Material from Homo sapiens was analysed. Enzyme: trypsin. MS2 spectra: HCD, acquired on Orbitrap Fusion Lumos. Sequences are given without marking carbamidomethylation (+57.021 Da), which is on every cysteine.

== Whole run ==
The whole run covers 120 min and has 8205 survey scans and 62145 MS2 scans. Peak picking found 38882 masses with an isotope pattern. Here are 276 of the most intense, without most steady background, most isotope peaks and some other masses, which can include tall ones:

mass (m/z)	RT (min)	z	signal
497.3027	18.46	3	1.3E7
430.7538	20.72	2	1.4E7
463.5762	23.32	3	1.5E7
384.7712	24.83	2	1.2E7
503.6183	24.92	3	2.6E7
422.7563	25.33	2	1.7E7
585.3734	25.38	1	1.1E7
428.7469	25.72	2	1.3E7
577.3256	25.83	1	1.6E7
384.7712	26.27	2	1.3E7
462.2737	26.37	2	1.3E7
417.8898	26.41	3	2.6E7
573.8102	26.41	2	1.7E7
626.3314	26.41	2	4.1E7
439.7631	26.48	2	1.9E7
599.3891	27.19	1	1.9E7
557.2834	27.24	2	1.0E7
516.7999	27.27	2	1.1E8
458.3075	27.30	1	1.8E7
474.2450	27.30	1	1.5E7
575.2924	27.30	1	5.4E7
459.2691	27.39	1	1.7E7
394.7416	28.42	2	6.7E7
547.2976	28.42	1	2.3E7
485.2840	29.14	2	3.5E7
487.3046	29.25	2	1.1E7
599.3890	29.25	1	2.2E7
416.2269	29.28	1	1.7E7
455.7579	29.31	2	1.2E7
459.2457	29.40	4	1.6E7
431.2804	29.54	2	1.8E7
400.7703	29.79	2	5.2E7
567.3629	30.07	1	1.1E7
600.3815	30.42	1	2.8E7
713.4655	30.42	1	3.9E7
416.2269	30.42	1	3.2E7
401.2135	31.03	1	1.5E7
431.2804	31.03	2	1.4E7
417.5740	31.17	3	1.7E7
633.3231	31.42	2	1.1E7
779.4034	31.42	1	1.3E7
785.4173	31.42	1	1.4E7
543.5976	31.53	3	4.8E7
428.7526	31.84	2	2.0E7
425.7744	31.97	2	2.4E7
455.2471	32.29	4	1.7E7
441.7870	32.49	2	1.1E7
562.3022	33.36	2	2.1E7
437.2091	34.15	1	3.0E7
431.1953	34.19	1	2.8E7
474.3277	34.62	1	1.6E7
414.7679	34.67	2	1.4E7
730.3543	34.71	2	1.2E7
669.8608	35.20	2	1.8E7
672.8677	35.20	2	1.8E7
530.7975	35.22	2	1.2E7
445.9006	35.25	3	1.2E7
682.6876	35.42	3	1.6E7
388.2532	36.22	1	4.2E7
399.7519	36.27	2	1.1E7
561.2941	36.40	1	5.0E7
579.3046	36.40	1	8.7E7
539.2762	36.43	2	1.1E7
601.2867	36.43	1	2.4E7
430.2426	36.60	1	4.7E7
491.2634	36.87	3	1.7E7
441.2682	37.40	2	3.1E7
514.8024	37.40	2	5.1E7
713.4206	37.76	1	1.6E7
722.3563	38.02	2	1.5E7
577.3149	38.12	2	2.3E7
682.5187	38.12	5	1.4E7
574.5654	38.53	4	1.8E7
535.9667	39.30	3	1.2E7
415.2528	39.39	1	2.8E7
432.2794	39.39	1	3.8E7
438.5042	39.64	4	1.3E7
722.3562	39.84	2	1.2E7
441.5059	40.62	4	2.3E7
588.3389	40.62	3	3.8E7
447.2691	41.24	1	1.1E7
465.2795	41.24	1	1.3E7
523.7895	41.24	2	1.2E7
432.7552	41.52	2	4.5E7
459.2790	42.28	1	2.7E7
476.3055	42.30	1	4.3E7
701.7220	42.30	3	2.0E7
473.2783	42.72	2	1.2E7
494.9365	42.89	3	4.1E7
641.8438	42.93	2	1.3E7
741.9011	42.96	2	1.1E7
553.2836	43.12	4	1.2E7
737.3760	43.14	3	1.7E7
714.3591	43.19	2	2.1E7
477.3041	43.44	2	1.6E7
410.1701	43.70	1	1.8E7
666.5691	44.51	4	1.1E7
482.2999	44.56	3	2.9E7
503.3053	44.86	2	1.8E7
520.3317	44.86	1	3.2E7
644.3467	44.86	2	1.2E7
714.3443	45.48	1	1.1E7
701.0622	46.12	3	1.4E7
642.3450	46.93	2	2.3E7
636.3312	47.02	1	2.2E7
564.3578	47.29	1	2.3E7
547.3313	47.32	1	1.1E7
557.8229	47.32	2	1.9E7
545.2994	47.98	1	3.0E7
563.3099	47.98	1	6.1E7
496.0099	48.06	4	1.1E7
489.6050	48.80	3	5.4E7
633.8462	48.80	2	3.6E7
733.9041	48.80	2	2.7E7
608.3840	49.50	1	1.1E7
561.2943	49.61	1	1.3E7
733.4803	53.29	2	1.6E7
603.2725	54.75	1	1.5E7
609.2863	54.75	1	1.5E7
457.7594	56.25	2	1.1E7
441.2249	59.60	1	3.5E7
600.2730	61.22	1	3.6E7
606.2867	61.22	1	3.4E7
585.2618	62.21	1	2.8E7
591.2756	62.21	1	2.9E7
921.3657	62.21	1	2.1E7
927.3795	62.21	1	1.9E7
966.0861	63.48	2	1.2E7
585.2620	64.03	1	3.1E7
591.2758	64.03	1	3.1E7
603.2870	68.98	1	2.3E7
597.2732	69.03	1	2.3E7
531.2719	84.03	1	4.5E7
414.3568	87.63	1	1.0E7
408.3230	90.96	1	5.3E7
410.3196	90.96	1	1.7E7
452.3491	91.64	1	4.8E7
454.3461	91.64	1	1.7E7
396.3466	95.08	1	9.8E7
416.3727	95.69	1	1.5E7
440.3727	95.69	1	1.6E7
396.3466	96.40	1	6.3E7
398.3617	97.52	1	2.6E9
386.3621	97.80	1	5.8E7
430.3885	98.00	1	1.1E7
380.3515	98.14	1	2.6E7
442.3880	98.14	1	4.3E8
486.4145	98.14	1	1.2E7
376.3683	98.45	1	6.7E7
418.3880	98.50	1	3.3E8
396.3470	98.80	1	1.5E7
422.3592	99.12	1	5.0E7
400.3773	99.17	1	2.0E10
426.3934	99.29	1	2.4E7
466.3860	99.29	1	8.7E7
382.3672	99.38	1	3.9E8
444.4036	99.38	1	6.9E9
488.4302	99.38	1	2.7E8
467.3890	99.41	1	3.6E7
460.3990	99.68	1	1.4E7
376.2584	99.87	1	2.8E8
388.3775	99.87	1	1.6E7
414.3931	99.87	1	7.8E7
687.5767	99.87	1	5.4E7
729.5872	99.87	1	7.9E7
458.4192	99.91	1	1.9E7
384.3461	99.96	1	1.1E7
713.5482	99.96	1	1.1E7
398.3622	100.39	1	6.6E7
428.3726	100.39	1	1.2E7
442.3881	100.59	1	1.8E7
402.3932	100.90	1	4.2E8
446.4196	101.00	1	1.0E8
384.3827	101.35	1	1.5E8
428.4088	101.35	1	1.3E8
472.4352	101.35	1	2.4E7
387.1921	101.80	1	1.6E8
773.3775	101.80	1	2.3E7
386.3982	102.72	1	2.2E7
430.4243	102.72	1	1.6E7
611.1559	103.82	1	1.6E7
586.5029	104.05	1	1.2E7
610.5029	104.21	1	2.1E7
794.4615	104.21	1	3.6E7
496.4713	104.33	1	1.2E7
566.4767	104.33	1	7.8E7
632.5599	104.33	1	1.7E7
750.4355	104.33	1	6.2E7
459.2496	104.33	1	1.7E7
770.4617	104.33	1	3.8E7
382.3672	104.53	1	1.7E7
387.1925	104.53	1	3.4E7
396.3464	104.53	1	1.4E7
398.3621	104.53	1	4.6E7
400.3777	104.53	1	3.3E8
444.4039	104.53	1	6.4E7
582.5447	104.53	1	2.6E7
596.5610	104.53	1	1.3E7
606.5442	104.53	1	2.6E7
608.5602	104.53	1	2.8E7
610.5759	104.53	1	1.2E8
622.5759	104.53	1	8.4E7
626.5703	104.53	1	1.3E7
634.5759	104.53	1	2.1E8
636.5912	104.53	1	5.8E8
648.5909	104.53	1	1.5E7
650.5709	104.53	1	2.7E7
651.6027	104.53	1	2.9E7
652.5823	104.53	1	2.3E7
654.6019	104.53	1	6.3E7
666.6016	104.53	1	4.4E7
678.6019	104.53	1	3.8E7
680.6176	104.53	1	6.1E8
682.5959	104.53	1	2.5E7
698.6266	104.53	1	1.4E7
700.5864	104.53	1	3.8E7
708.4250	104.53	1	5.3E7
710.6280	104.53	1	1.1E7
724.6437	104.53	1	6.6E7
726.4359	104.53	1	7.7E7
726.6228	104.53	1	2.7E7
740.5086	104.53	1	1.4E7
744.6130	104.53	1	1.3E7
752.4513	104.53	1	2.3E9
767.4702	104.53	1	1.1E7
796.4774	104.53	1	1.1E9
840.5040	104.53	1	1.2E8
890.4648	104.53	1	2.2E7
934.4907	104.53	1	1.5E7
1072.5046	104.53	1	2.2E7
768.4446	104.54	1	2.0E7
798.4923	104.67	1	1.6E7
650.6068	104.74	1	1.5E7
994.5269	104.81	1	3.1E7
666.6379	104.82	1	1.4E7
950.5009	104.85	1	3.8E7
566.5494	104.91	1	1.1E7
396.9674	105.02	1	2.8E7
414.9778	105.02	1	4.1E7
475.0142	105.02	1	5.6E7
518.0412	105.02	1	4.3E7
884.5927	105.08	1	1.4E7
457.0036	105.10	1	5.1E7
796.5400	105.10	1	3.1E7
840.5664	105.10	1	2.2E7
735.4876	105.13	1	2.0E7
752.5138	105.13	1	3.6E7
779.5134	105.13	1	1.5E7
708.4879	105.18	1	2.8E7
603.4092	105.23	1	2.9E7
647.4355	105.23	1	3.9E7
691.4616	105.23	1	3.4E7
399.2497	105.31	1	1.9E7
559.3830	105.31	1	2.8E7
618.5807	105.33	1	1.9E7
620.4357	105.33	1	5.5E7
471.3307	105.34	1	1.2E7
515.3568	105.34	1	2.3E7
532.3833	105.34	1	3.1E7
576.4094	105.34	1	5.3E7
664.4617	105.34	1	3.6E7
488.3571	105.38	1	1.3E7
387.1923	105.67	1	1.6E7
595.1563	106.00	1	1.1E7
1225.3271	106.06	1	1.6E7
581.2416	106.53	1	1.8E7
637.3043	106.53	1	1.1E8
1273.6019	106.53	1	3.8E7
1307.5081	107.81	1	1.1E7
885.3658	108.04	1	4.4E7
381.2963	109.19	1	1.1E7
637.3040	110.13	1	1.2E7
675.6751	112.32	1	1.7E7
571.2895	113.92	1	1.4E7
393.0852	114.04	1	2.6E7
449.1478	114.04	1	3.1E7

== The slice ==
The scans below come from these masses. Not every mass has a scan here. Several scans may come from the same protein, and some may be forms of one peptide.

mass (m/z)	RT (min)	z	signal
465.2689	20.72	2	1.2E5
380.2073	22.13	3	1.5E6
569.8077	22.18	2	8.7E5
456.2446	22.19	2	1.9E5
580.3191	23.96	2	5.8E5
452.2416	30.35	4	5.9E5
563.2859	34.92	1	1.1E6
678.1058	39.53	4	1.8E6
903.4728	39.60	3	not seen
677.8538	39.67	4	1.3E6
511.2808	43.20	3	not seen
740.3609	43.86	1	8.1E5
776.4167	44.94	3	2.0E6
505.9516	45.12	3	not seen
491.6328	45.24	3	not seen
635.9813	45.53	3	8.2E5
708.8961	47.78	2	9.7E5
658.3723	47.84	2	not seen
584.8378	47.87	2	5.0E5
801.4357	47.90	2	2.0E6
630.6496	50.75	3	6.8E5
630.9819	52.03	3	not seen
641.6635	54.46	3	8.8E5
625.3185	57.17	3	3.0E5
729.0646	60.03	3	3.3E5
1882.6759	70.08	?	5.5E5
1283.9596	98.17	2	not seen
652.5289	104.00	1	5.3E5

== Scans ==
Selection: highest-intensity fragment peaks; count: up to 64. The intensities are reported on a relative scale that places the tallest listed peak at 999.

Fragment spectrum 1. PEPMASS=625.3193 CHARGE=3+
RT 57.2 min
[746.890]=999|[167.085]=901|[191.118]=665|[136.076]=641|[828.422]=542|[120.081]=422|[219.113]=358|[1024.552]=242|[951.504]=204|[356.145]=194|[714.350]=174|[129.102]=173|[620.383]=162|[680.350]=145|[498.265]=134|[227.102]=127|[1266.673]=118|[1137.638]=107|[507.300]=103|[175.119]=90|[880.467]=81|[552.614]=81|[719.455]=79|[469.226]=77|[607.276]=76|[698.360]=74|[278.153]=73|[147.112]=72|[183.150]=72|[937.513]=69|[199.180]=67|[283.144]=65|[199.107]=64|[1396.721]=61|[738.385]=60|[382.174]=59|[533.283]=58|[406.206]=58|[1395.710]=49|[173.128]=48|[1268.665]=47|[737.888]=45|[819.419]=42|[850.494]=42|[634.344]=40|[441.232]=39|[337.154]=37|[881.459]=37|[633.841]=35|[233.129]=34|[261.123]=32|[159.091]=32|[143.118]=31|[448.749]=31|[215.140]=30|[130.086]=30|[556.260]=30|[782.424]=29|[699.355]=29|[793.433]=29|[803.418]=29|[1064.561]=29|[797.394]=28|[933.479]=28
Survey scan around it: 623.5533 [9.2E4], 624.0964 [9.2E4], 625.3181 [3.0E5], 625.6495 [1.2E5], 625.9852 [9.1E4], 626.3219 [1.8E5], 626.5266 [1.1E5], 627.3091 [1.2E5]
What each peak is: 147.112 y1 +K | 278.153 y2 +M | 507.300 y4 +TK | 620.383 y5 +L | 719.455 y6 +V | 850.494 y7 +M | 937.513 y8 +S | 1024.552 y9 +S | 1137.638 y10 +I | 1266.673 y11 +E | 633.841 y11²⁺ | 1395.710 y12 +E | 698.360 y12²⁺ | 746.890 y13²⁺ +P | 498.265 y13³⁺ | 828.422 y14²⁺ +Y | 552.614 y14³⁺ | 219.113 b2 +AF | 382.174 b3 +Y | 129.102 y1-H2O | 130.086 y1-NH3 | 261.123 y2-NH3 | 737.888 y13-H2O²⁺ | 738.385 y13-NH3²⁺ | 819.419 y14-H2O²⁺ | 191.118 a2 | 199.107 internal PE-CO | 215.140 internal LT | 227.102 internal PE | 356.145 internal PEE | 469.226 internal PEEI | 556.260 internal PEEIS | 120.081 F immonium | 136.076 Y immonium | 634.344 y11²⁺ iso1 | 1396.721 y12 iso1
Top hit: AFYPEEISSMVLTKMK
Confidence: 99%

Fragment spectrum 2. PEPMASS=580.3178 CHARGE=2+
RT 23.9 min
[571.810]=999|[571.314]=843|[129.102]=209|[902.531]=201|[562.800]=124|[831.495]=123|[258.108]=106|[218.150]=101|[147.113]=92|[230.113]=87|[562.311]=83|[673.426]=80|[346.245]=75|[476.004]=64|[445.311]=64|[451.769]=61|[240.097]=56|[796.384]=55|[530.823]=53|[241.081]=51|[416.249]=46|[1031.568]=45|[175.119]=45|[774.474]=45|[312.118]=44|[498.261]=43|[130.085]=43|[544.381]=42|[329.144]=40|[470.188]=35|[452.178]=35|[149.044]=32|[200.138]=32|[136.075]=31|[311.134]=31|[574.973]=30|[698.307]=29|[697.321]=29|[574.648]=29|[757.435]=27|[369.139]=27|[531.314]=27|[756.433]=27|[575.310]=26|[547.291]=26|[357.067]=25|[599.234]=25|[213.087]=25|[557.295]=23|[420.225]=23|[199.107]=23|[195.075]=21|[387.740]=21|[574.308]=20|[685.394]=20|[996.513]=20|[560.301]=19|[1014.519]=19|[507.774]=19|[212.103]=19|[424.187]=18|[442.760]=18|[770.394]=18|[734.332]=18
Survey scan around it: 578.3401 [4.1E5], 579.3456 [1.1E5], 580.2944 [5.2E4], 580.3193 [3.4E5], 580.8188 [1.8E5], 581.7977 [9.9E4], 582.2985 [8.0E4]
What each peak is: 147.113 y1 +K | 218.150 y2 +A | 346.245 y3 +K | 445.311 y4 +V | 544.381 y5 +V | 673.426 y6 +E | 774.474 y7 +T | 387.740 y7²⁺ | 831.495 y8 +G | 416.249 y8²⁺ | 902.531 y9 +A | 451.769 y9²⁺ | 1031.568 y10 +E | 258.108 b2 +QE | 329.144 b3 +A | 129.102 y1-H2O | 130.085 y1-NH3 | 200.138 y2-H2O | 442.760 y9-H2O²⁺ | 507.774 y10-NH3²⁺ | 240.097 b2-H2O | 241.081 b2-NH3 | 311.134 b3-H2O | 312.118 b3-NH3 | 369.139 b4-NH3 | 470.188 b5-NH3 | 599.234 b6-NH3 | 697.321 b7-H2O | 796.384 b8-H2O | 498.261 b10-H2O²⁺ | 230.113 a2 | 571.314 precursor-H2O²⁺ | 571.810 precursor-NH3²⁺
Top hit: QEAGTEVVKAK
Confidence: 99%

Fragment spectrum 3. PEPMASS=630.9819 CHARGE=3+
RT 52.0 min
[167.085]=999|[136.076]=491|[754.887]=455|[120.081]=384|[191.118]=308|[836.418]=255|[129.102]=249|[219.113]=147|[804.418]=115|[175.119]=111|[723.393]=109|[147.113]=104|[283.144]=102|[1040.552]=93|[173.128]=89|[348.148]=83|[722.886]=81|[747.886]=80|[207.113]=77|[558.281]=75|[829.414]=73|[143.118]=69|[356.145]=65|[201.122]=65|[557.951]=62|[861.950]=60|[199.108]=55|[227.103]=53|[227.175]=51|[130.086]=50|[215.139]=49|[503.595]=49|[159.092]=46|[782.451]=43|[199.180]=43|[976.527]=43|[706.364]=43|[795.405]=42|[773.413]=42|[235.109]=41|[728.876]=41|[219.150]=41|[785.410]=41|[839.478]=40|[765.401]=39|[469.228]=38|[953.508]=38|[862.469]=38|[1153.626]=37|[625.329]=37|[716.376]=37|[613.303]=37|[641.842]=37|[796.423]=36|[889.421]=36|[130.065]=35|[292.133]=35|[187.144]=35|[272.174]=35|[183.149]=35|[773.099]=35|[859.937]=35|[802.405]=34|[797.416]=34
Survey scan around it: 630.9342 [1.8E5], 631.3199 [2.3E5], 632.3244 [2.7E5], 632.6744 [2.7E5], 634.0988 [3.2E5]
What each peak is: 147.113 y1 +K | 953.508 y8 | 1040.552 y9 +S | 1153.626 y10 +I | 641.842 y11²⁺ +E | 706.364 y12²⁺ +E | 754.887 y13²⁺ +P | 503.595 y13³⁺ | 836.418 y14²⁺ +Y | 557.951 y14³⁺ | 219.113 b2 +AF | 129.102 y1-H2O | 130.086 y1-NH3 | 722.886 y13-CH4SO²⁺ | 804.418 y14-CH4SO²⁺ | 191.118 a2 | 356.145 internal PEE | 469.228 internal PEEI | 120.081 F immonium | 136.076 Y immonium | 558.281 y14³⁺ iso1 | 723.393 y13-CH4SO²⁺ iso1
Top hit: AFYPEEISSM(+15.99)VLTKMK at M+1
Confidence: 80%
Other contenders: AFYPEEISSMVLTKM(+15.99)K at M+1 (confidence 20%)

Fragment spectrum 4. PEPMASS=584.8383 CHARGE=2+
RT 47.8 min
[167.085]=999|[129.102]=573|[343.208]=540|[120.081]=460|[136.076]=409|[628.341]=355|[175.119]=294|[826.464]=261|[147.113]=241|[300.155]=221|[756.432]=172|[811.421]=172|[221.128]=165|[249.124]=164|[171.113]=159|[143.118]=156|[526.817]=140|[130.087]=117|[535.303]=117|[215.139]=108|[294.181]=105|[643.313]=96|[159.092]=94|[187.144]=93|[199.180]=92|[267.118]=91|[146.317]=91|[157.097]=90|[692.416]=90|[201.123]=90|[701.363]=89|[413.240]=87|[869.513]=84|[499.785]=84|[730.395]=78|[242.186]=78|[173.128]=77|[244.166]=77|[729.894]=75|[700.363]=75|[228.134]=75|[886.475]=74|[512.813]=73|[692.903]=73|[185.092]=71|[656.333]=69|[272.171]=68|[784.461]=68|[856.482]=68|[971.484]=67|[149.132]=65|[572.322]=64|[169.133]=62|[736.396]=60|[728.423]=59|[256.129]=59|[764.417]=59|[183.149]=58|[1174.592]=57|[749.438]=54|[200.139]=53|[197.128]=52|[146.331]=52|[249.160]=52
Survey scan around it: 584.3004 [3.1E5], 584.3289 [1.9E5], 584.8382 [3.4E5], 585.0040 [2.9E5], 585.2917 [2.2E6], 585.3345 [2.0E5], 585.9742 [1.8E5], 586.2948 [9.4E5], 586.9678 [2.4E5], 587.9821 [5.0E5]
What each peak is: 175.119 y1 +R | 343.208 y3 +PA | 628.341 y6 +GLD | 756.432 y7 +K | 869.513 y8 +L | 499.785 y9²⁺ +E | 535.303 y10²⁺ +A | 171.113 b2 +VA | 300.155 b3 +E | 413.240 b4 +L | 826.464 b8 | 143.118 a2
Top hit: VAELKGLDPAR
Confidence: 99%

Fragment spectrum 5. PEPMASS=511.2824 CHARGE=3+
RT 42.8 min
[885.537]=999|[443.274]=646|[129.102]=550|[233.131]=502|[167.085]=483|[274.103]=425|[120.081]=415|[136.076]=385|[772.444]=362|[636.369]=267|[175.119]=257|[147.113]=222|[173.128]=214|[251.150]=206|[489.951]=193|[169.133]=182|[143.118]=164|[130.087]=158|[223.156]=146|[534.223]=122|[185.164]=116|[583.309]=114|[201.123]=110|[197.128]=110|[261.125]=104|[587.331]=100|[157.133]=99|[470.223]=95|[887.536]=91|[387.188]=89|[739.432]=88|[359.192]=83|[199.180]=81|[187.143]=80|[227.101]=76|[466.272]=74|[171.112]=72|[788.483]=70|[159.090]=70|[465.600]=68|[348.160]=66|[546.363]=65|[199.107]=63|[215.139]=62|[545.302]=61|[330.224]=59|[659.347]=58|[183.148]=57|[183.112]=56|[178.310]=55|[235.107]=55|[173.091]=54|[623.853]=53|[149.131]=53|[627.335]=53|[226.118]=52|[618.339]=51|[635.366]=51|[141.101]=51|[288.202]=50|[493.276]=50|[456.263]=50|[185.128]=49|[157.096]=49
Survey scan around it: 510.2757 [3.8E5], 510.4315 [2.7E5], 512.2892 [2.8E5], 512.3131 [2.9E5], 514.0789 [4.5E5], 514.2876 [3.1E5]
What each peak is: 147.113 y1 +K | 546.363 y5 | 330.224 y6²⁺ +L | 788.483 y7 +E | 885.537 y8 +P | 443.274 y8²⁺ | 636.369 y12²⁺ | 261.125 b2 +M(+15.99)I | 348.160 b3 +S | 534.223 b5 +DA | 129.102 y1-H2O | 130.087 y1-NH3 | 201.123 y4-NH3²⁺ | 197.128 b2-CH4SO | 470.223 b5-CH4SO | 583.309 b6-CH4SO | 233.131 a2 | 489.951 precursor-CH4SO³⁺ | 274.103 internal SDA | 387.188 internal ISDA
Top hit: M(+15.99)ISDAIPELKASIK
Confidence: 99%

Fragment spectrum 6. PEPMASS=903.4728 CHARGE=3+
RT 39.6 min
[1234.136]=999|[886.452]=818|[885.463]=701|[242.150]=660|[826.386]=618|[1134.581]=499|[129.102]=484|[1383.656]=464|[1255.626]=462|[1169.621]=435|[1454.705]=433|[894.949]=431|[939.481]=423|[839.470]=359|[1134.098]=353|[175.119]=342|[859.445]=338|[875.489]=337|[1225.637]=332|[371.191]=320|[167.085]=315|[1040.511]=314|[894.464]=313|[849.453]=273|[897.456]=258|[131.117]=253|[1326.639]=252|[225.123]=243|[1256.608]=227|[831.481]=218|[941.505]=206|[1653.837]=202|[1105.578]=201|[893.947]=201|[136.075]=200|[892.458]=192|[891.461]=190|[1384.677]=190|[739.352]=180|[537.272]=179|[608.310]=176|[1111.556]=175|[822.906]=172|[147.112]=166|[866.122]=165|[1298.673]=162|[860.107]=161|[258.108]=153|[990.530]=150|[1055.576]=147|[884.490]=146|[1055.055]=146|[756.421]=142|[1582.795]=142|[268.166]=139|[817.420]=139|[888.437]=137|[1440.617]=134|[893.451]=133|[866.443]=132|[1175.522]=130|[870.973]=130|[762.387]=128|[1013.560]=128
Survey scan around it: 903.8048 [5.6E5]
What each peak is: 175.119 y1 +R | 537.272 y5 | 608.310 y6 +A | 739.352 y7 +M | 826.386 y8 +S | 939.481 y9 +L | 1040.511 y10 +T | 1111.556 y11 +A | 1255.626 y13 +GS | 1326.639 y14 +A | 1383.656 y15 +G | 1454.705 y16 +A | 1582.795 y17 +K | 1653.837 y18 +A | 891.461 y19²⁺ +K | 990.530 y21²⁺ +VV | 1055.055 y22²⁺ +E | 1105.578 y23²⁺ +T | 1134.098 y24²⁺ +G | 1169.621 y25²⁺ +A | 1234.136 y26²⁺ +E | 242.150 b2 +IQ | 371.191 b3 +E | 1055.576 b10 | 885.463 b19²⁺ | 1225.637 y26-NH3²⁺ | 225.123 b2-NH3 | 897.456 precursor-H2O³⁺ | 258.108 internal QE | 136.075 Y immonium
Top hit: IQEAGTEVVKAKAGAGSATLSMAYAGAR
Confidence: 99%

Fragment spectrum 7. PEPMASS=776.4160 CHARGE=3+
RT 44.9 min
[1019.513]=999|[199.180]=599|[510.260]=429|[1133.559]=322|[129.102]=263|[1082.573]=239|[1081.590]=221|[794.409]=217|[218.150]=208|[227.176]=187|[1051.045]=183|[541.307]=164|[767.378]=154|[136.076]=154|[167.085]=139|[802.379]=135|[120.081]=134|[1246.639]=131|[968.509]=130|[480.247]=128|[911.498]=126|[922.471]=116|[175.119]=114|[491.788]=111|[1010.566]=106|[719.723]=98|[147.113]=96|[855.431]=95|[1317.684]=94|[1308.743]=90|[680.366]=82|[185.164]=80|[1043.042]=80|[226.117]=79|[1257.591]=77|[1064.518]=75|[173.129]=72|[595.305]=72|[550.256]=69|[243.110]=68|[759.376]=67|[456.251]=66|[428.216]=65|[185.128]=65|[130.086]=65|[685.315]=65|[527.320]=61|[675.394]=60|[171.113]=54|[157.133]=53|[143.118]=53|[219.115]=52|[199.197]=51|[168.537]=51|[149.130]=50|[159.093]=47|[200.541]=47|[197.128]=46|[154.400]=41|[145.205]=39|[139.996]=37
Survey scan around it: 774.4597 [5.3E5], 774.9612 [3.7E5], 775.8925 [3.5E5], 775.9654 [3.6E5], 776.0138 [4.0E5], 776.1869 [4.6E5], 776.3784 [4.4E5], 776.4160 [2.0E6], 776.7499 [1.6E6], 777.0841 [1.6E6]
What each peak is: 147.113 y1 +K | 218.150 y2 +A | 480.247 y4 +FD | 680.366 y6 +TV | 794.409 y7 +N | 922.471 y8 +Q | 1019.513 y9 +P | 510.260 y9²⁺ | 1133.559 y10 +N | 1246.639 y11 +L | 1317.684 y12 +A | 1051.045 y20²⁺ | 227.176 b2 +LI | 541.307 b6 | 911.498 b9 +KNQ | 456.251 b9²⁺ | 1010.566 b10 +V | 1081.590 b11 +A | 1308.743 b13 +LN | 129.102 y1-H2O | 130.086 y1-NH3 | 1082.573 b21-NH3²⁺ | 199.180 a2 | 143.118 internal IG-CO | 157.133 internal AL-CO | 171.113 internal IG | 185.128 internal AL | 243.110 internal NQ | 120.081 F immonium
Top hit: LIGDAAKNQVALNPQNTVFDAK
Confidence: 99%

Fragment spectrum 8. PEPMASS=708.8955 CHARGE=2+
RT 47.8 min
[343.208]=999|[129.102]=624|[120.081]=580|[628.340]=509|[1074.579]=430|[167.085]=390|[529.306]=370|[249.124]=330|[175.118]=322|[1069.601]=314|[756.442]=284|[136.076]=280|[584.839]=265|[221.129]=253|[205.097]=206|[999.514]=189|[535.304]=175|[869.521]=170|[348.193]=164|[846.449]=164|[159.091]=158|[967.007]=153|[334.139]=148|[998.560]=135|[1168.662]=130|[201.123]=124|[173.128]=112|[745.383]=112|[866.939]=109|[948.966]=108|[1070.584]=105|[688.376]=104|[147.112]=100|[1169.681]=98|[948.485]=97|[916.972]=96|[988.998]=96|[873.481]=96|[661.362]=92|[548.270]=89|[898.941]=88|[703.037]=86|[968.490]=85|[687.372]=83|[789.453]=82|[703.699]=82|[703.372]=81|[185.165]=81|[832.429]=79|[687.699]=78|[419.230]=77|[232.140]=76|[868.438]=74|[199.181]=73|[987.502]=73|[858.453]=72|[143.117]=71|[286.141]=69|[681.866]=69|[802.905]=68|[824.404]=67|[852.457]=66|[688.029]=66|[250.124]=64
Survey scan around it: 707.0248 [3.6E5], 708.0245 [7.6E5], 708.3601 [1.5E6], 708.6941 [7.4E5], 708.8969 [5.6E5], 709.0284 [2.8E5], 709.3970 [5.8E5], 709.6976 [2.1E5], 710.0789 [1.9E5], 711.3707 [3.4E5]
Against scan 4, the neutral mass is about 248.11 Da heavier. Recurring here: scan 4's y1, y3, y6, y7, y8 and y10²⁺. Moved by the same mass: scan 4's b2 to 419.230 (b4 here), b3 to 548.270 (b5 here), b4 to 661.362 (b6 here), b8 to 1074.579 (b10 here).
What each peak is: 175.118 y1 +R | 343.208 y3 +PA | 628.340 y6 +GLD | 756.442 y7 +K | 869.521 y8 +L | 998.560 y9 +E | 1069.601 y10 +A | 535.304 y10²⁺ | 1168.662 y11 +V | 584.839 y11²⁺ | 249.124 b2 +TF | 348.193 b3 +V | 419.230 b4 +A | 548.270 b5 +E | 661.362 b6 +L | 789.453 b7 +K | 1074.579 b10 +GLD | 221.129 a2 | 286.141 internal GLD | 120.081 F immonium
Top hit: TFVAELKGLDPAR
Confidence: 99%

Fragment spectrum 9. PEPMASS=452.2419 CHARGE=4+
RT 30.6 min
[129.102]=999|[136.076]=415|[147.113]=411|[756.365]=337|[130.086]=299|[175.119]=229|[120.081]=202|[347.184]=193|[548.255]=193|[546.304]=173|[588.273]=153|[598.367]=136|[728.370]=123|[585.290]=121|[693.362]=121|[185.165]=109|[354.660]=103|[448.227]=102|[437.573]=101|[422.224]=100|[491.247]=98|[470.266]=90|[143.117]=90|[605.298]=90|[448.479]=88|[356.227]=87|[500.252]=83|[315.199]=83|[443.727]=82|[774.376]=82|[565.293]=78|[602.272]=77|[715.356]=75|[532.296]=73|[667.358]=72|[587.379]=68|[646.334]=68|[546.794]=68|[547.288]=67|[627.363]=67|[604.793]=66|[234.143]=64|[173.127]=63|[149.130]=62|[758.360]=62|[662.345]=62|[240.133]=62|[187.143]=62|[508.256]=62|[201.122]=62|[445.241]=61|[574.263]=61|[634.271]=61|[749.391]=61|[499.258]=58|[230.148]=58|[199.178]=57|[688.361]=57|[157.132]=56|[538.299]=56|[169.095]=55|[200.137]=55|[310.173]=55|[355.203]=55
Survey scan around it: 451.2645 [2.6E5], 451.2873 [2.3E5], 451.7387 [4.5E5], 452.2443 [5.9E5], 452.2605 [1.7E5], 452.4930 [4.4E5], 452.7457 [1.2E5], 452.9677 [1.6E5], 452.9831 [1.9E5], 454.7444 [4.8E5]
What each peak is: 147.113 y1 +K | 310.173 y2 +Y | 602.272 y4 +EY | 715.356 y5 +I | 548.255 y9²⁺ | 604.793 y10²⁺ +L | 470.266 b4 | 598.367 b5 +K | 356.227 b6²⁺ +L | 546.304 b10²⁺ | 667.358 b12²⁺ +IE | 445.241 b12³⁺ | 129.102 y1-H2O | 130.086 y1-NH3 | 136.076 Y immonium | 605.298 y10²⁺ iso1
Top hit: IREAKLAGDHIEYYK
Confidence: 99%

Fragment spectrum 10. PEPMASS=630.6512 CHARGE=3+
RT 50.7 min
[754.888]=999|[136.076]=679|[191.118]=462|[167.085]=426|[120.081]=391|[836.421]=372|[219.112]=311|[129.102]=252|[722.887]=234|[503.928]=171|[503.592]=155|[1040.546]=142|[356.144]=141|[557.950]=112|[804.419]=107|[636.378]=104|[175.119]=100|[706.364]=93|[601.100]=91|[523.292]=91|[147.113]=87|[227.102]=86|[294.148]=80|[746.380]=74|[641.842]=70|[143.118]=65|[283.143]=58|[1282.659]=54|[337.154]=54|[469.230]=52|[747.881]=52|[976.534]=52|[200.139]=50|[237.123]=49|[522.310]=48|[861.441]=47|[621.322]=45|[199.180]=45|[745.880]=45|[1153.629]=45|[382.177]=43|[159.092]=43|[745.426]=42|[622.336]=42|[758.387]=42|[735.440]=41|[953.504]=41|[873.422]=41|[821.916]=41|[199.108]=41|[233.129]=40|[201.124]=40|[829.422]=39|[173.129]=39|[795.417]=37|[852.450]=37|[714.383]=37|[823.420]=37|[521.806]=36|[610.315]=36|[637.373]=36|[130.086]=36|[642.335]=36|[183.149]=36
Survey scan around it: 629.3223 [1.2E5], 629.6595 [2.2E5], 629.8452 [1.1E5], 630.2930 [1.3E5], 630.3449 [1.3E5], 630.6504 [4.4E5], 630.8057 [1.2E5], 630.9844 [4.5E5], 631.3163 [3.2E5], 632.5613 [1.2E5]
Compared with scan 1, the neutral mass is about 16.00 Da heavier. Recurring here: that scan's b2, b3 and y1. Moved by the same mass: that scan's y2 to 294.148, y4 to 523.292, y5 to 636.378, y6 to 735.440, y8 to 953.504.
What each peak is: 147.113 y1 +K | 294.148 y2 +M(+15.99) | 523.292 y4 +TK | 636.378 y5 +L | 735.440 y6 +V | 953.504 y8 +SM | 1040.546 y9 +S | 1153.629 y10 +I | 1282.659 y11 +E | 641.842 y11²⁺ | 706.364 y12²⁺ +E | 754.888 y13²⁺ +P | 503.592 y13³⁺ | 836.421 y14²⁺ +Y | 557.950 y14³⁺ | 219.112 b2 +AF | 382.177 b3 +Y | 129.102 y1-H2O | 130.086 y1-NH3 | 722.887 y13-CH4SO²⁺ | 745.880 y13-H2O²⁺ | 746.380 y13-NH3²⁺ | 804.419 y14-CH4SO²⁺ | 191.118 a2 | 173.129 internal IS-CO | 199.108 internal PE-CO | 201.124 internal IS | 227.102 internal PE | 356.144 internal PEE | 469.230 internal PEEI | 120.081 F immonium | 136.076 Y immonium | 503.928 y13³⁺ iso1
Top hit: AFYPEEISSMVLTKM(+15.99)K
Confidence: 99%

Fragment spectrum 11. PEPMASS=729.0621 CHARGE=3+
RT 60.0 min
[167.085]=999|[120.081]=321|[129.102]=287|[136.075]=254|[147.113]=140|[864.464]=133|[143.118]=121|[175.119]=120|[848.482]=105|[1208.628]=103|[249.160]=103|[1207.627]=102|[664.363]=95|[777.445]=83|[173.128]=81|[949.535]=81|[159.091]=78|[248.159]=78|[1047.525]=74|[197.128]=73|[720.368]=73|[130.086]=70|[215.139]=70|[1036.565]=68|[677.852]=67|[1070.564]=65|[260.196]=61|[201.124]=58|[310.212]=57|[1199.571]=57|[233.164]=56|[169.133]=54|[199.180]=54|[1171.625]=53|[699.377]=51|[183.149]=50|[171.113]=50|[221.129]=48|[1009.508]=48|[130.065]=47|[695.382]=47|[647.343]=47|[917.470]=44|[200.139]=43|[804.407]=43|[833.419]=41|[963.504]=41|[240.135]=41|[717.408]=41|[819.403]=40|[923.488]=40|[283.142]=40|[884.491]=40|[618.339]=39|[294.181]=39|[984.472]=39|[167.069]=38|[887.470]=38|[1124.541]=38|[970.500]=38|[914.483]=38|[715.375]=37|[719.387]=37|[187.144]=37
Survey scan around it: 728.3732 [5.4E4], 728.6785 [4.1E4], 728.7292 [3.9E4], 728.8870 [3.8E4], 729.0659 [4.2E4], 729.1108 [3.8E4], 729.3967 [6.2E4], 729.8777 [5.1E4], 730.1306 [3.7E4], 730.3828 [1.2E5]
What each peak is: 147.113 y1 +K | 294.181 y2 +F | 664.363 y5 +QEL | 777.445 y6 +I | 848.482 y7 +A | 949.535 y8 +T | 1036.565 y9 +S | 1207.627 y11 +GN | 171.113 b2 +GL | 864.464 b8 | 129.102 y1-H2O | 130.086 y1-NH3 | 647.343 y5-NH3 | 699.377 b7-H2O | 143.118 a2 | 120.081 F immonium | 1208.628 y11 iso1
Top hit: GLKM(+15.99)AVTFIGNSTAIQELFK at M+1
Confidence: 98%

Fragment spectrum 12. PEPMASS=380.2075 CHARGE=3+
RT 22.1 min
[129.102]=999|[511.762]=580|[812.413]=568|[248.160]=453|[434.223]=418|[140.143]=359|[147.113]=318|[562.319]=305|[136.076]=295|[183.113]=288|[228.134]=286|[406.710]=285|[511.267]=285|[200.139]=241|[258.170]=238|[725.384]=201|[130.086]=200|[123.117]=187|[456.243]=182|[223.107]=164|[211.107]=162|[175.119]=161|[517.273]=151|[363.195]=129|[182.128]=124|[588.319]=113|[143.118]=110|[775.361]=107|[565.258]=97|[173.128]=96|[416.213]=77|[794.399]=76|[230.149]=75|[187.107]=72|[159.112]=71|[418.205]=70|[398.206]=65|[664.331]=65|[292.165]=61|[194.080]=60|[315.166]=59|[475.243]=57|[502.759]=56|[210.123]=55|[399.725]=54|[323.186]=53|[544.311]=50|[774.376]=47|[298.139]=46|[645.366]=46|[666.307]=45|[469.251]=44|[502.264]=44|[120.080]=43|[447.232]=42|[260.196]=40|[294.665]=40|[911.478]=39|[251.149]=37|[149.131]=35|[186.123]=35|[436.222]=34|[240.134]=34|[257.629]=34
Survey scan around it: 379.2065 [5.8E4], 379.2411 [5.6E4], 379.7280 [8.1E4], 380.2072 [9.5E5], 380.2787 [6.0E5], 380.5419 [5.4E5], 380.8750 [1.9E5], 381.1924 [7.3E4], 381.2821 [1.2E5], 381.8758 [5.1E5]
What each peak is: 147.113 y1 +K | 248.160 y2 +T | 434.223 y4 +GE | 562.319 y5 +K | 725.384 y6 +Y | 363.195 y6²⁺ | 812.413 y7 +S | 406.710 y7²⁺ | 911.478 y8 +V | 456.243 y8²⁺ | 228.134 b2 +VQ | 129.102 y1-H2O | 130.086 y1-NH3 | 230.149 y2-H2O | 416.213 y4-H2O | 544.311 y5-H2O | 794.399 y7-H2O | 511.267 y9-H2O²⁺ | 511.762 y9-NH3²⁺ | 210.123 b2-H2O | 211.107 b2-NH3 | 200.139 a2 | 159.112 internal VS-CO | 186.123 internal KG | 187.107 internal VS | 292.165 internal YK | 315.166 internal QVS | 436.222 internal SYKG | 136.076 Y immonium
Top hit: VQVSYKGETK
Confidence: 99%

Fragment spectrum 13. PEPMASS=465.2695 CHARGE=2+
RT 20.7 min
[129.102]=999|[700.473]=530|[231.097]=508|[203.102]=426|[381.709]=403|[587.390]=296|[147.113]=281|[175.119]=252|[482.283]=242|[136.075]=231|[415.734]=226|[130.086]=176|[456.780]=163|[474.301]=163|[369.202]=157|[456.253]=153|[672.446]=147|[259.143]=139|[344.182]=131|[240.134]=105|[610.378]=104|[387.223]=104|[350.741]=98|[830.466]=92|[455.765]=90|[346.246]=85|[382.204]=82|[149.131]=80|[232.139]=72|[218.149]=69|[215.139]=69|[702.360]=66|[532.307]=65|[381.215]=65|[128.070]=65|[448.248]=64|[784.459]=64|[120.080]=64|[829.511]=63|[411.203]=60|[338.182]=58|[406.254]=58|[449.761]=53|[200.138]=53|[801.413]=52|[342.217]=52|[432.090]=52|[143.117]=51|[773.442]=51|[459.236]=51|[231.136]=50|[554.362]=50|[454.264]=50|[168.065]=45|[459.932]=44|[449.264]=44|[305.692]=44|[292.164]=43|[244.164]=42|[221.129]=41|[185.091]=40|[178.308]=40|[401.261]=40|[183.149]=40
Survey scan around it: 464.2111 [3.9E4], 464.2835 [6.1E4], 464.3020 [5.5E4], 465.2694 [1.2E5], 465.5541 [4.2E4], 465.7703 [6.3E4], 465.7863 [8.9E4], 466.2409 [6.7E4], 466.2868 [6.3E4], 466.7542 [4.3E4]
What each peak is: 175.119 y1 +R | 232.139 y2 +G | 369.202 y3 +H | 482.283 y4 +L | 610.378 y5 +K | 305.692 y5²⁺ | 773.442 y6 +Y | 387.223 y6²⁺ | 830.466 y7 +G | 415.734 y7²⁺ | 448.248 b4 | 129.102 a2 | 292.164 a3 | 136.075 Y immonium
Top hit: VGYKLHGR
Confidence: 99%

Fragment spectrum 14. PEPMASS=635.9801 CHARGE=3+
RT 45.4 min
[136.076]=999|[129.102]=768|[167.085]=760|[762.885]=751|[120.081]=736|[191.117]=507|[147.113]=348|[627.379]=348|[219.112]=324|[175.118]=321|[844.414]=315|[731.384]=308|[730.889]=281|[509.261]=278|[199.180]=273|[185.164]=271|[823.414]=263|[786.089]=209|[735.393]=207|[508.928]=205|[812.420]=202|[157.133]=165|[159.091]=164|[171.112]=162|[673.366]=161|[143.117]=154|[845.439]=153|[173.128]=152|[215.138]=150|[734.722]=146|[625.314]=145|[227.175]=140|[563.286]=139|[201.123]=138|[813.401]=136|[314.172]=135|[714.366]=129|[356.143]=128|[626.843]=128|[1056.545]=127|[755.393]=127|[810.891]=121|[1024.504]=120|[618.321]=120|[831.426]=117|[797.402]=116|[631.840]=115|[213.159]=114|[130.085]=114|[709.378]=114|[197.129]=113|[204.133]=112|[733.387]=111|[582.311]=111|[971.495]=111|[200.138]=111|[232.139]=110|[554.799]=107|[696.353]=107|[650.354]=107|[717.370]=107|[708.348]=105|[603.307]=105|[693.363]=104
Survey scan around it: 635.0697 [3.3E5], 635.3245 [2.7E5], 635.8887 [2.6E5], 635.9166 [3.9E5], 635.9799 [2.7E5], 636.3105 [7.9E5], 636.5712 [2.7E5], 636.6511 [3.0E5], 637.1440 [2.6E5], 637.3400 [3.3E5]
Relative to scan 10, the neutral mass is about 15.99 Da heavier. Shared peaks include scan 10's b2 and y1. Shifted by that mass, divided by the ion's charge: scan 10's y9 to 1056.545, y12²⁺ to 714.366, y13²⁺ to 762.885, y13³⁺ to 508.928, y14²⁺ to 844.414.
What each peak is: 147.113 y1 +K | 1056.545 y9 | 714.366 y12²⁺ +EEI | 762.885 y13²⁺ +P | 508.928 y13³⁺ | 844.414 y14²⁺ +Y | 219.112 b2 +AF | 129.102 y1-H2O | 130.085 y1-NH3 | 730.889 y13-CH4SO²⁺ | 812.420 y14-CH4SO²⁺ | 191.117 a2 | 356.143 internal PEE | 120.081 F immonium | 136.076 Y immonium | 509.261 y13³⁺ iso1 | 731.384 y13-CH4SO²⁺ iso1
Top hit: AFYPEEISSM(+15.99)VLTKM(+15.99)K
Confidence: 90%

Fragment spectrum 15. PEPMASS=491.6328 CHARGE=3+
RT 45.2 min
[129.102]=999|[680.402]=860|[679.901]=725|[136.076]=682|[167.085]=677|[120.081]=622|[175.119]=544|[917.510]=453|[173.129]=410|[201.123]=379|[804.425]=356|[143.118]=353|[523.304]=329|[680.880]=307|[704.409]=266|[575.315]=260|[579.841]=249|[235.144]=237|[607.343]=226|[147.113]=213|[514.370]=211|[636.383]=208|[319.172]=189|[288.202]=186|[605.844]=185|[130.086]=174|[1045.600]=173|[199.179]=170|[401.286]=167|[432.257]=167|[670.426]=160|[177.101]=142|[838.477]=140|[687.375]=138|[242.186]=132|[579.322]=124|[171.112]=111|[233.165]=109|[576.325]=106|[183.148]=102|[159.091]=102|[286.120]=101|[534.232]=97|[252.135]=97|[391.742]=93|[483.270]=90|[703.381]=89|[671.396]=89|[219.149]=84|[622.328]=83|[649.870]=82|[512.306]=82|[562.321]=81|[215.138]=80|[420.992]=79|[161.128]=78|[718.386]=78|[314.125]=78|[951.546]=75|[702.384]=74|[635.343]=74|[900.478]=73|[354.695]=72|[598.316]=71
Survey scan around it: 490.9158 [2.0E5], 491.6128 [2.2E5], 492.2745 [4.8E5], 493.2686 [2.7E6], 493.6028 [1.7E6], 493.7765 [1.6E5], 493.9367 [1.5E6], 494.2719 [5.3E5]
What each peak is: 175.119 y1 +R | 288.202 y2 +L | 575.315 y5 +GET | 703.381 y6 +Q | 804.425 y7 +T | 917.510 y8 +L | 1045.600 y9 +K | 523.304 y9²⁺ | 579.841 y10²⁺ +L | 636.383 y11²⁺ +L | 679.901 y12²⁺ +S | 201.123 b2 +IS | 900.478 y8-NH3 | 671.396 y12-NH3²⁺ | 173.129 a2 | 680.402 y12²⁺ iso1
Top hit: ISLLKLTQGETLR at M+1
Confidence: 99%

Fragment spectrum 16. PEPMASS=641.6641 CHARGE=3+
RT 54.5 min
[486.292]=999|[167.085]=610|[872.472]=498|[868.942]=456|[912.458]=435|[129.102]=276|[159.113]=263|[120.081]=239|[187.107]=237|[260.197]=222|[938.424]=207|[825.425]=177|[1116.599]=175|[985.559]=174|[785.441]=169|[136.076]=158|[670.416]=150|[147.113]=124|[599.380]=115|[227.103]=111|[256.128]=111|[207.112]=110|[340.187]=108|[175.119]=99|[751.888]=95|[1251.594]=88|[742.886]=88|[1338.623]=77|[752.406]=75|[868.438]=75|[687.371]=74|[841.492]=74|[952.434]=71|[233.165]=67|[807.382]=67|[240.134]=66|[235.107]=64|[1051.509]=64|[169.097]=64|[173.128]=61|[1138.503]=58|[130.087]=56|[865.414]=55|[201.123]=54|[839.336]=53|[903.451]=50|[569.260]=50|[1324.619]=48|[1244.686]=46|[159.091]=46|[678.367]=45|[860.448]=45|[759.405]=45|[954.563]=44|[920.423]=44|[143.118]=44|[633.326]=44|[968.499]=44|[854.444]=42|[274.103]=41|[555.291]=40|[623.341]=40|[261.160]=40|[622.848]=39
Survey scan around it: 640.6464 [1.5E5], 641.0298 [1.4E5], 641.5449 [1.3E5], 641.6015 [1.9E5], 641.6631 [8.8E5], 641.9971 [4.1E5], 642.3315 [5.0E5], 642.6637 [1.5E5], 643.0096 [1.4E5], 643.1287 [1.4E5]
What each peak is: 147.113 y1 +K | 260.197 y2 +L | 486.292 y4 +PE | 599.380 y5 +I | 670.416 y6 +A | 785.441 y7 +D | 872.472 y8 +S | 985.559 y9 +I | 1116.599 y10 +M | 1244.686 y11 +K | 622.848 y11²⁺ | 687.371 y12²⁺ +E | 751.888 y13²⁺ +E | 825.425 y14²⁺ +F | 868.942 y15²⁺ +S | 912.458 y16²⁺ +S | 187.107 b2 +VS | 807.382 b7 | 938.424 b8 +M | 1051.509 b9 +I | 1324.619 b12 +SDA | 129.102 y1-H2O | 130.087 y1-NH3 | 678.367 y12-H2O²⁺ | 742.886 y13-H2O²⁺ | 903.451 y16-H2O²⁺ | 169.097 b2-H2O | 256.128 b3-H2O | 920.423 b8-H2O | 159.113 a2 | 173.128 internal IS-CO | 201.123 internal IS | 207.112 internal SF-CO | 227.103 internal PE | 235.107 internal SF | 274.103 internal SDA | 340.187 internal IPE | 120.081 F immonium
Top hit: VSSFEEKMISDAIPELK
Confidence: 99%

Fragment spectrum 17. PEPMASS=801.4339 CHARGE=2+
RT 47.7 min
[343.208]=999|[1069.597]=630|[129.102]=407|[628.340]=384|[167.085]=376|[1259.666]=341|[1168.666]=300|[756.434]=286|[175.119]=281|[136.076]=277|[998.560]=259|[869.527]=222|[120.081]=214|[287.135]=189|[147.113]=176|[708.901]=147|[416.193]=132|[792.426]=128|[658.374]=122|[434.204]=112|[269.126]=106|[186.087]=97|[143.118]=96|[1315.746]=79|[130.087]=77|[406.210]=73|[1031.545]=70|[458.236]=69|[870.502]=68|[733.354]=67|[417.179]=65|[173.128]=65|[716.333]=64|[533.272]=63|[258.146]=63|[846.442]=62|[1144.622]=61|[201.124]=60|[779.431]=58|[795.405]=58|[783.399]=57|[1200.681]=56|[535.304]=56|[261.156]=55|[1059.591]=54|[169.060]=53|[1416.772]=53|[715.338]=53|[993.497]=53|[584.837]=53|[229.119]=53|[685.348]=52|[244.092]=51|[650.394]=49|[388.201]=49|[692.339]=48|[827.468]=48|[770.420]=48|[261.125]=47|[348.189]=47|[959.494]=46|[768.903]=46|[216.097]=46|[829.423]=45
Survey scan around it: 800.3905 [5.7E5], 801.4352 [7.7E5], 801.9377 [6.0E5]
Relative to scan 8, the neutral mass is about 185.08 Da heavier. Shared peaks include scan 8's y6, y7, y8, y9, y10, y10²⁺, y11 and y11²⁺. Shifted by that mass: scan 8's b2 to 434.204 (b4 here), b3 to 533.272 (b5 here), b5 to 733.354 (b7 here), b6 to 846.442 (b8 here), b10 to 1259.666 (b12 here).
What each peak is: 175.119 y1 +R | 343.208 y3 +PA | 458.236 y4 +D | 628.340 y6 +GL | 756.434 y7 +K | 869.527 y8 +L | 998.560 y9 +E | 1069.597 y10 +A | 535.304 y10²⁺ | 1168.666 y11 +V | 584.837 y11²⁺ | 1315.746 y12 +F | 658.374 y12²⁺ | 1416.772 y13 +T | 708.901 y13²⁺ | 186.087 b2 +AN | 287.135 b3 +T | 434.204 b4 +F | 533.272 b5 +V | 733.354 b7 +AE | 846.442 b8 +L | 1031.545 b10 +KG | 1144.622 b11 +L | 1259.666 b12 +D | 169.060 b2-NH3 | 269.126 b3-H2O | 416.193 b4-H2O | 417.179 b4-NH3 | 715.338 b7-H2O | 716.333 b7-NH3 | 829.423 b8-NH3 | 406.210 a4 | 792.426 precursor-H2O²⁺ | 201.124 internal LD-CO | 216.097 internal NT | 229.119 internal LD | 348.189 internal TFV | 120.081 F immonium
Top hit: ANTFVAELKGLDPAR
Confidence: 99%

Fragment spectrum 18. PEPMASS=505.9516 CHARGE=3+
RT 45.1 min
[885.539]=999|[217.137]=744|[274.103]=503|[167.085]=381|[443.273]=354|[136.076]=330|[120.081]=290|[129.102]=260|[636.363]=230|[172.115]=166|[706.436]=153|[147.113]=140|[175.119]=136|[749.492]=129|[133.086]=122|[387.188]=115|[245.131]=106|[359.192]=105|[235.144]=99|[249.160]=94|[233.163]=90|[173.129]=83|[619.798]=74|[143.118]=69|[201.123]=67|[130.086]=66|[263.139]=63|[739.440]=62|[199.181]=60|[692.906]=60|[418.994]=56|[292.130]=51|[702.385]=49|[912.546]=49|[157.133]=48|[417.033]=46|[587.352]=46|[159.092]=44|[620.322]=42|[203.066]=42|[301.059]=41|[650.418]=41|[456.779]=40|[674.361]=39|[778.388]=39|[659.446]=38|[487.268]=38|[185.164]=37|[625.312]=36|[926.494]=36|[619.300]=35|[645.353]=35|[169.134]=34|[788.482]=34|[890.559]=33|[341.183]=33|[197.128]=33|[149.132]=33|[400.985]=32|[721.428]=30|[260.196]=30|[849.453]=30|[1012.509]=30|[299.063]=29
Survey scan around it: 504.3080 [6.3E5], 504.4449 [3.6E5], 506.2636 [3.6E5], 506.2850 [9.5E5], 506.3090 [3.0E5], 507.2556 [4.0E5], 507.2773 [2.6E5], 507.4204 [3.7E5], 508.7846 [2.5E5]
Relative to scan 5, the neutral mass is about 15.99 Da lighter. Shared peaks include that scan's y1, y7, y8, y8²⁺ and y12²⁺. Moved by the same mass: that scan's b2 to 245.131.
What each peak is: 147.113 y1 +K | 260.196 y2 +I | 659.446 y6 | 788.482 y7 +E | 885.539 y8 +P | 443.273 y8²⁺ | 636.363 y12²⁺ | 692.906 y13²⁺ +I | 245.131 b2 +MI | 129.102 y1-H2O | 130.086 y1-NH3 | 201.123 y4-NH3²⁺ | 620.322 b12-NH3²⁺ | 217.137 a2 | 274.103 internal SDA | 387.188 internal ISDA
Top hit: MISDAIPELKASIK
Confidence: 99%

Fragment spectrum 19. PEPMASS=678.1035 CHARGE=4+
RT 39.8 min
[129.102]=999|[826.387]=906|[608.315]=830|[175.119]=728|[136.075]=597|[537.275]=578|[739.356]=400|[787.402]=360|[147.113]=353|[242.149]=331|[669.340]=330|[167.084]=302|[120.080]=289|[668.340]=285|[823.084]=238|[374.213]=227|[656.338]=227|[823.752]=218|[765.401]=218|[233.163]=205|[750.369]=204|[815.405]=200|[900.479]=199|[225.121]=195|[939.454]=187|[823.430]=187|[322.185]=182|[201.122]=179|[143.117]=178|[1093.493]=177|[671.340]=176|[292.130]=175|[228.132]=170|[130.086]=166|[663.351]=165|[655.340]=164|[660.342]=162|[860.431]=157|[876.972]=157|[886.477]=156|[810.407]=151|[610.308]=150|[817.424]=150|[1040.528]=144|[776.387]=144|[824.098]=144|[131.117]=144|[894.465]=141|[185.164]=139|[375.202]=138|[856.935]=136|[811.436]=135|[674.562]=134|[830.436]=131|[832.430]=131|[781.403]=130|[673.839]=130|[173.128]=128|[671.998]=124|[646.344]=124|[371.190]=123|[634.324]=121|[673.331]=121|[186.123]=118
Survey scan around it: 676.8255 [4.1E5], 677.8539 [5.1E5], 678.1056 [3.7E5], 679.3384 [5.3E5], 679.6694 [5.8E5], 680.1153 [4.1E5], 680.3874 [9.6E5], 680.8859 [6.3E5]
What each peak is: 175.119 y1 +R | 374.213 y4 +AGA | 537.275 y5 +Y | 608.315 y6 +A | 739.356 y7 +M | 826.387 y8 +S | 939.454 y9 +L | 1040.528 y10 +T | 823.084 y26³⁺ | 242.149 b2 +IQ | 371.190 b3 +E | 225.121 b2-NH3 | 810.407 b8-H2O | 876.972 b19-NH3²⁺ | 292.130 internal YAG | 136.075 Y immonium
Top hit: IQEAGTEVVKAKAGAGSATLSMAYAGAR at M+1
Confidence: 90%

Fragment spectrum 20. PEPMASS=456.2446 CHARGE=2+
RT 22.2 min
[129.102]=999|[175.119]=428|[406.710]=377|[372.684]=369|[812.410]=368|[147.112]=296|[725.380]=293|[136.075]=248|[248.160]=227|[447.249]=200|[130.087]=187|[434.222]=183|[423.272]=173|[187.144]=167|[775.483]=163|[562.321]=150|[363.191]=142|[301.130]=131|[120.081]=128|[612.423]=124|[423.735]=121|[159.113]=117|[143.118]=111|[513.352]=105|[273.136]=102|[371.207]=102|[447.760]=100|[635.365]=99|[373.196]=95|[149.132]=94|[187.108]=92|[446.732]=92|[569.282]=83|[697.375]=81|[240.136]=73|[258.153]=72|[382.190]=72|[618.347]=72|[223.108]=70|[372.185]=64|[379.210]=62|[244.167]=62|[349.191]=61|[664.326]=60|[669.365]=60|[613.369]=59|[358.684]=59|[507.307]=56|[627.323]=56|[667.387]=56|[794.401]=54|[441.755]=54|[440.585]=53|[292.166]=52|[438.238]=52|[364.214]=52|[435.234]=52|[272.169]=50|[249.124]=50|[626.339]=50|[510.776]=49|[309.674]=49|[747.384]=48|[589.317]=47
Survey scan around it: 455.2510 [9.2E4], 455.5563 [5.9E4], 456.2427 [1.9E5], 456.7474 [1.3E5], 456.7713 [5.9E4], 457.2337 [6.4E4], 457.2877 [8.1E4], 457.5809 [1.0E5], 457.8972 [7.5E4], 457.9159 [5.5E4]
Against scan 12, the neutral mass is about 227.13 Da lighter. The peaks in common include that scan's y1, y2, y4, y5, y6, y6²⁺, y7 and y7²⁺.
What each peak is: 147.112 y1 +K | 248.160 y2 +T | 434.222 y4 +GE | 562.321 y5 +K | 725.380 y6 +Y | 363.191 y6²⁺ | 812.410 y7 +S | 406.710 y7²⁺ | 187.108 b2 +VS | 664.326 b6 | 129.102 y1-H2O | 130.087 y1-NH3 | 794.401 y7-H2O | 159.113 a2 | 447.249 precursor-H2O²⁺ | 136.075 Y immonium
Top hit: VSYKGETK
Confidence: 99%

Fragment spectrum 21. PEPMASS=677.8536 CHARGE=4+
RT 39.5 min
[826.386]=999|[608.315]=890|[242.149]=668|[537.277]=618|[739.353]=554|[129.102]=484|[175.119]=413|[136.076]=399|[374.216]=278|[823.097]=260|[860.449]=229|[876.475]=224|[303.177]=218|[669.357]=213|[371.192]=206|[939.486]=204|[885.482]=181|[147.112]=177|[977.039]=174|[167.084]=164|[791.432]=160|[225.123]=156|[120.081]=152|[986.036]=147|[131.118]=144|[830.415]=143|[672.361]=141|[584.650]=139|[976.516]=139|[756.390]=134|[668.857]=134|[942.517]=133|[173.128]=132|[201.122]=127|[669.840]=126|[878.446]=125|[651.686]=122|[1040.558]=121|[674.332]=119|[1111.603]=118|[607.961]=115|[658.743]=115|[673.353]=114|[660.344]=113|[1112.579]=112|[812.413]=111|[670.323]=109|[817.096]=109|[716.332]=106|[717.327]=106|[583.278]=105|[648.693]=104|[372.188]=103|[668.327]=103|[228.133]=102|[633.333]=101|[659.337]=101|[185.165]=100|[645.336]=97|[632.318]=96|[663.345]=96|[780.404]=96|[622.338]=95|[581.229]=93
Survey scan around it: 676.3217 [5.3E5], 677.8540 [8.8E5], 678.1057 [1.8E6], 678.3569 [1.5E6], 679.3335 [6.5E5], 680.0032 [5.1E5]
Same neutral mass as scan 6, at another charge and at about the same time. Shared peaks include that scan's b2, b3, y1, y5, y6, y7 and y8.
What each peak is: 175.119 y1 +R | 303.177 y3 +GA | 374.216 y4 +A | 537.277 y5 +Y | 608.315 y6 +A | 739.353 y7 +M | 826.386 y8 +S | 756.390 y24³⁺ | 823.097 y26³⁺ +EA | 242.149 b2 +IQ | 371.192 b3 +E | 225.123 b2-NH3 | 876.475 b19-H2O²⁺ | 976.516 b21-H2O²⁺ | 673.353 precursor-H2O⁴⁺ | 173.128 internal LS-CO | 201.122 internal LS | 136.076 Y immonium
Top hit: IQEAGTEVVKAKAGAGSATLSMAYAGAR
Confidence: 90%

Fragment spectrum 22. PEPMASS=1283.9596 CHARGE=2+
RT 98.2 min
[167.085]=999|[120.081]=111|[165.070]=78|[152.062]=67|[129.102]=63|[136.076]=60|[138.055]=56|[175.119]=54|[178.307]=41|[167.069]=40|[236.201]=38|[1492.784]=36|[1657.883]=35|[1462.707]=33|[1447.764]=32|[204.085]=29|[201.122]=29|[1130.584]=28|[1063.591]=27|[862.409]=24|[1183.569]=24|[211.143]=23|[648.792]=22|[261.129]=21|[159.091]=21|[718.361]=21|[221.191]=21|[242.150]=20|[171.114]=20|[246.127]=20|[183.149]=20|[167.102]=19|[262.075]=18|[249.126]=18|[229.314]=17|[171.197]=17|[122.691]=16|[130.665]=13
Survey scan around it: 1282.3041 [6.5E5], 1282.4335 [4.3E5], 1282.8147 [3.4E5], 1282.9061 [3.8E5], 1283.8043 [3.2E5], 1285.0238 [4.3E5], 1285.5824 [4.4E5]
What each peak is: no ion series assigned
Top hit: no peptide assigned

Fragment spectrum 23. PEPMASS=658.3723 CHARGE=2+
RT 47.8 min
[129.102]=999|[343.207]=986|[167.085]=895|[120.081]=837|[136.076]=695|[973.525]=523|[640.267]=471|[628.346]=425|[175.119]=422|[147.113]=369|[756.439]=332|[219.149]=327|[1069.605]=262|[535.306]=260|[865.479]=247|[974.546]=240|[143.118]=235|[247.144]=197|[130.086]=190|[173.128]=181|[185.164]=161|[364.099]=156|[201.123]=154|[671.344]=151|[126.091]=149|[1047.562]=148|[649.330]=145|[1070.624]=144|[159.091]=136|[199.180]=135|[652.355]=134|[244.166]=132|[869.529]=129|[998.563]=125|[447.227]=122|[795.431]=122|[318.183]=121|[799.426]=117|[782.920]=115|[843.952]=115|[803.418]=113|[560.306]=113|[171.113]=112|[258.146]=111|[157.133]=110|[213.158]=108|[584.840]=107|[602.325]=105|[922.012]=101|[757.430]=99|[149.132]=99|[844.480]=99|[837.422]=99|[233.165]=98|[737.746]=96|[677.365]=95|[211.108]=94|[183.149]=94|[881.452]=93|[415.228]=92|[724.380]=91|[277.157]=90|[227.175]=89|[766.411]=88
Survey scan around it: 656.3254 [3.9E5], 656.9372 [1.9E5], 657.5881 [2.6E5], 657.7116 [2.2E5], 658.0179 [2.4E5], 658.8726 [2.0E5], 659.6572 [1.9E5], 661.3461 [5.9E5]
Compared with scan 8, the neutral mass is about 101.05 Da lighter. The peaks in common include scan 8's y3, y6, y7, y8, y9, y10, y10²⁺ and y11²⁺. Moved by the same mass: that scan's b3 to 247.144 (b2 here), b4 to 318.183 (b3 here), b5 to 447.227 (b4 here), b6 to 560.306 (b5 here), b10 to 973.525 (b9 here).
What each peak is: 175.119 y1 +R | 343.207 y3 +PA | 628.346 y6 +GLD | 756.439 y7 +K | 869.529 y8 +L | 998.563 y9 +E | 1069.605 y10 +A | 535.306 y10²⁺ | 584.840 y11²⁺ +V | 247.144 b2 +FV | 318.183 b3 +A | 447.227 b4 +E | 560.306 b5 +L | 973.525 b9 | 219.149 a2 | 120.081 F immonium
Top hit: FVAELKGLDPAR
Confidence: 99%

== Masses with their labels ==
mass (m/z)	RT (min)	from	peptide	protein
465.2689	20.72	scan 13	VGYKLHGR	GRPEL1
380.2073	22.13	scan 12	VQVSYKGETK	HSPA1A
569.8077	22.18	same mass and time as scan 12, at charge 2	VQVSYKGETK	HSPA1A
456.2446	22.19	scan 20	VSYKGETK	HSPA1A
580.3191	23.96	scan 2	QEAGTEVVKAK	MDH2
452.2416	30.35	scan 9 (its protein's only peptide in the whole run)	IREAKLAGDHIEYYK	OXA1L (rests on one peptide)
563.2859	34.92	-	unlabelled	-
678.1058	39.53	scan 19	IQEAGTEVVKAKAGAGSATLSMAYAGAR at M+1	MDH2
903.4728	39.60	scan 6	IQEAGTEVVKAKAGAGSATLSMAYAGAR	MDH2
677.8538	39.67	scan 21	IQEAGTEVVKAKAGAGSATLSMAYAGAR	MDH2
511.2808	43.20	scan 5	M(+15.99)ISDAIPELKASIK	MDH2
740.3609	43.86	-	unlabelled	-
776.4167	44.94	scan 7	LIGDAAKNQVALNPQNTVFDAK	HSPA1A
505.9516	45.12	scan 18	MISDAIPELKASIK	MDH2
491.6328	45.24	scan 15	ISLLKLTQGETLR at M+1	DHCR24
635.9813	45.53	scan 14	AFYPEEISSM(+15.99)VLTKM(+15.99)K	HSPA1A
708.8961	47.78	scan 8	TFVAELKGLDPAR	MDH2
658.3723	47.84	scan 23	FVAELKGLDPAR	MDH2
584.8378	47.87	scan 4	VAELKGLDPAR	MDH2
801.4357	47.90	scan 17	ANTFVAELKGLDPAR	MDH2
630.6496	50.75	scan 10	AFYPEEISSMVLTKM(+15.99)K	HSPA1A
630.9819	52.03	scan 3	AFYPEEISSM(+15.99)VLTKMK at M+1 (site uncertain)	HSPA1A
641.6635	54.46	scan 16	VSSFEEKMISDAIPELK	MDH2
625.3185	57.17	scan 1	AFYPEEISSMVLTKMK	HSPA1A
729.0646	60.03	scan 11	GLKM(+15.99)AVTFIGNSTAIQELFK at M+1	TUBB
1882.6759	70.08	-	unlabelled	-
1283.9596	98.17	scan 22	unlabelled	-
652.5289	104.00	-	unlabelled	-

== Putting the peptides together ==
- Scans 1, 3, 7, 10, 12, 14 and 20: 4 peptides of Heat shock 70 kDa protein 1A (HSPA1A, P0DMV8). These scans cover residues 50-71 and 103-128 of its 641 residues.
- Scans 2, 4, 5, 6, 8, 16, 17, 18, 19, 21 and 23: 8 peptides of Malate dehydrogenase, mitochondrial (MDH2, P40926). These scans cover residues 177-191, 230-257 and 308-328 of its 338 residues.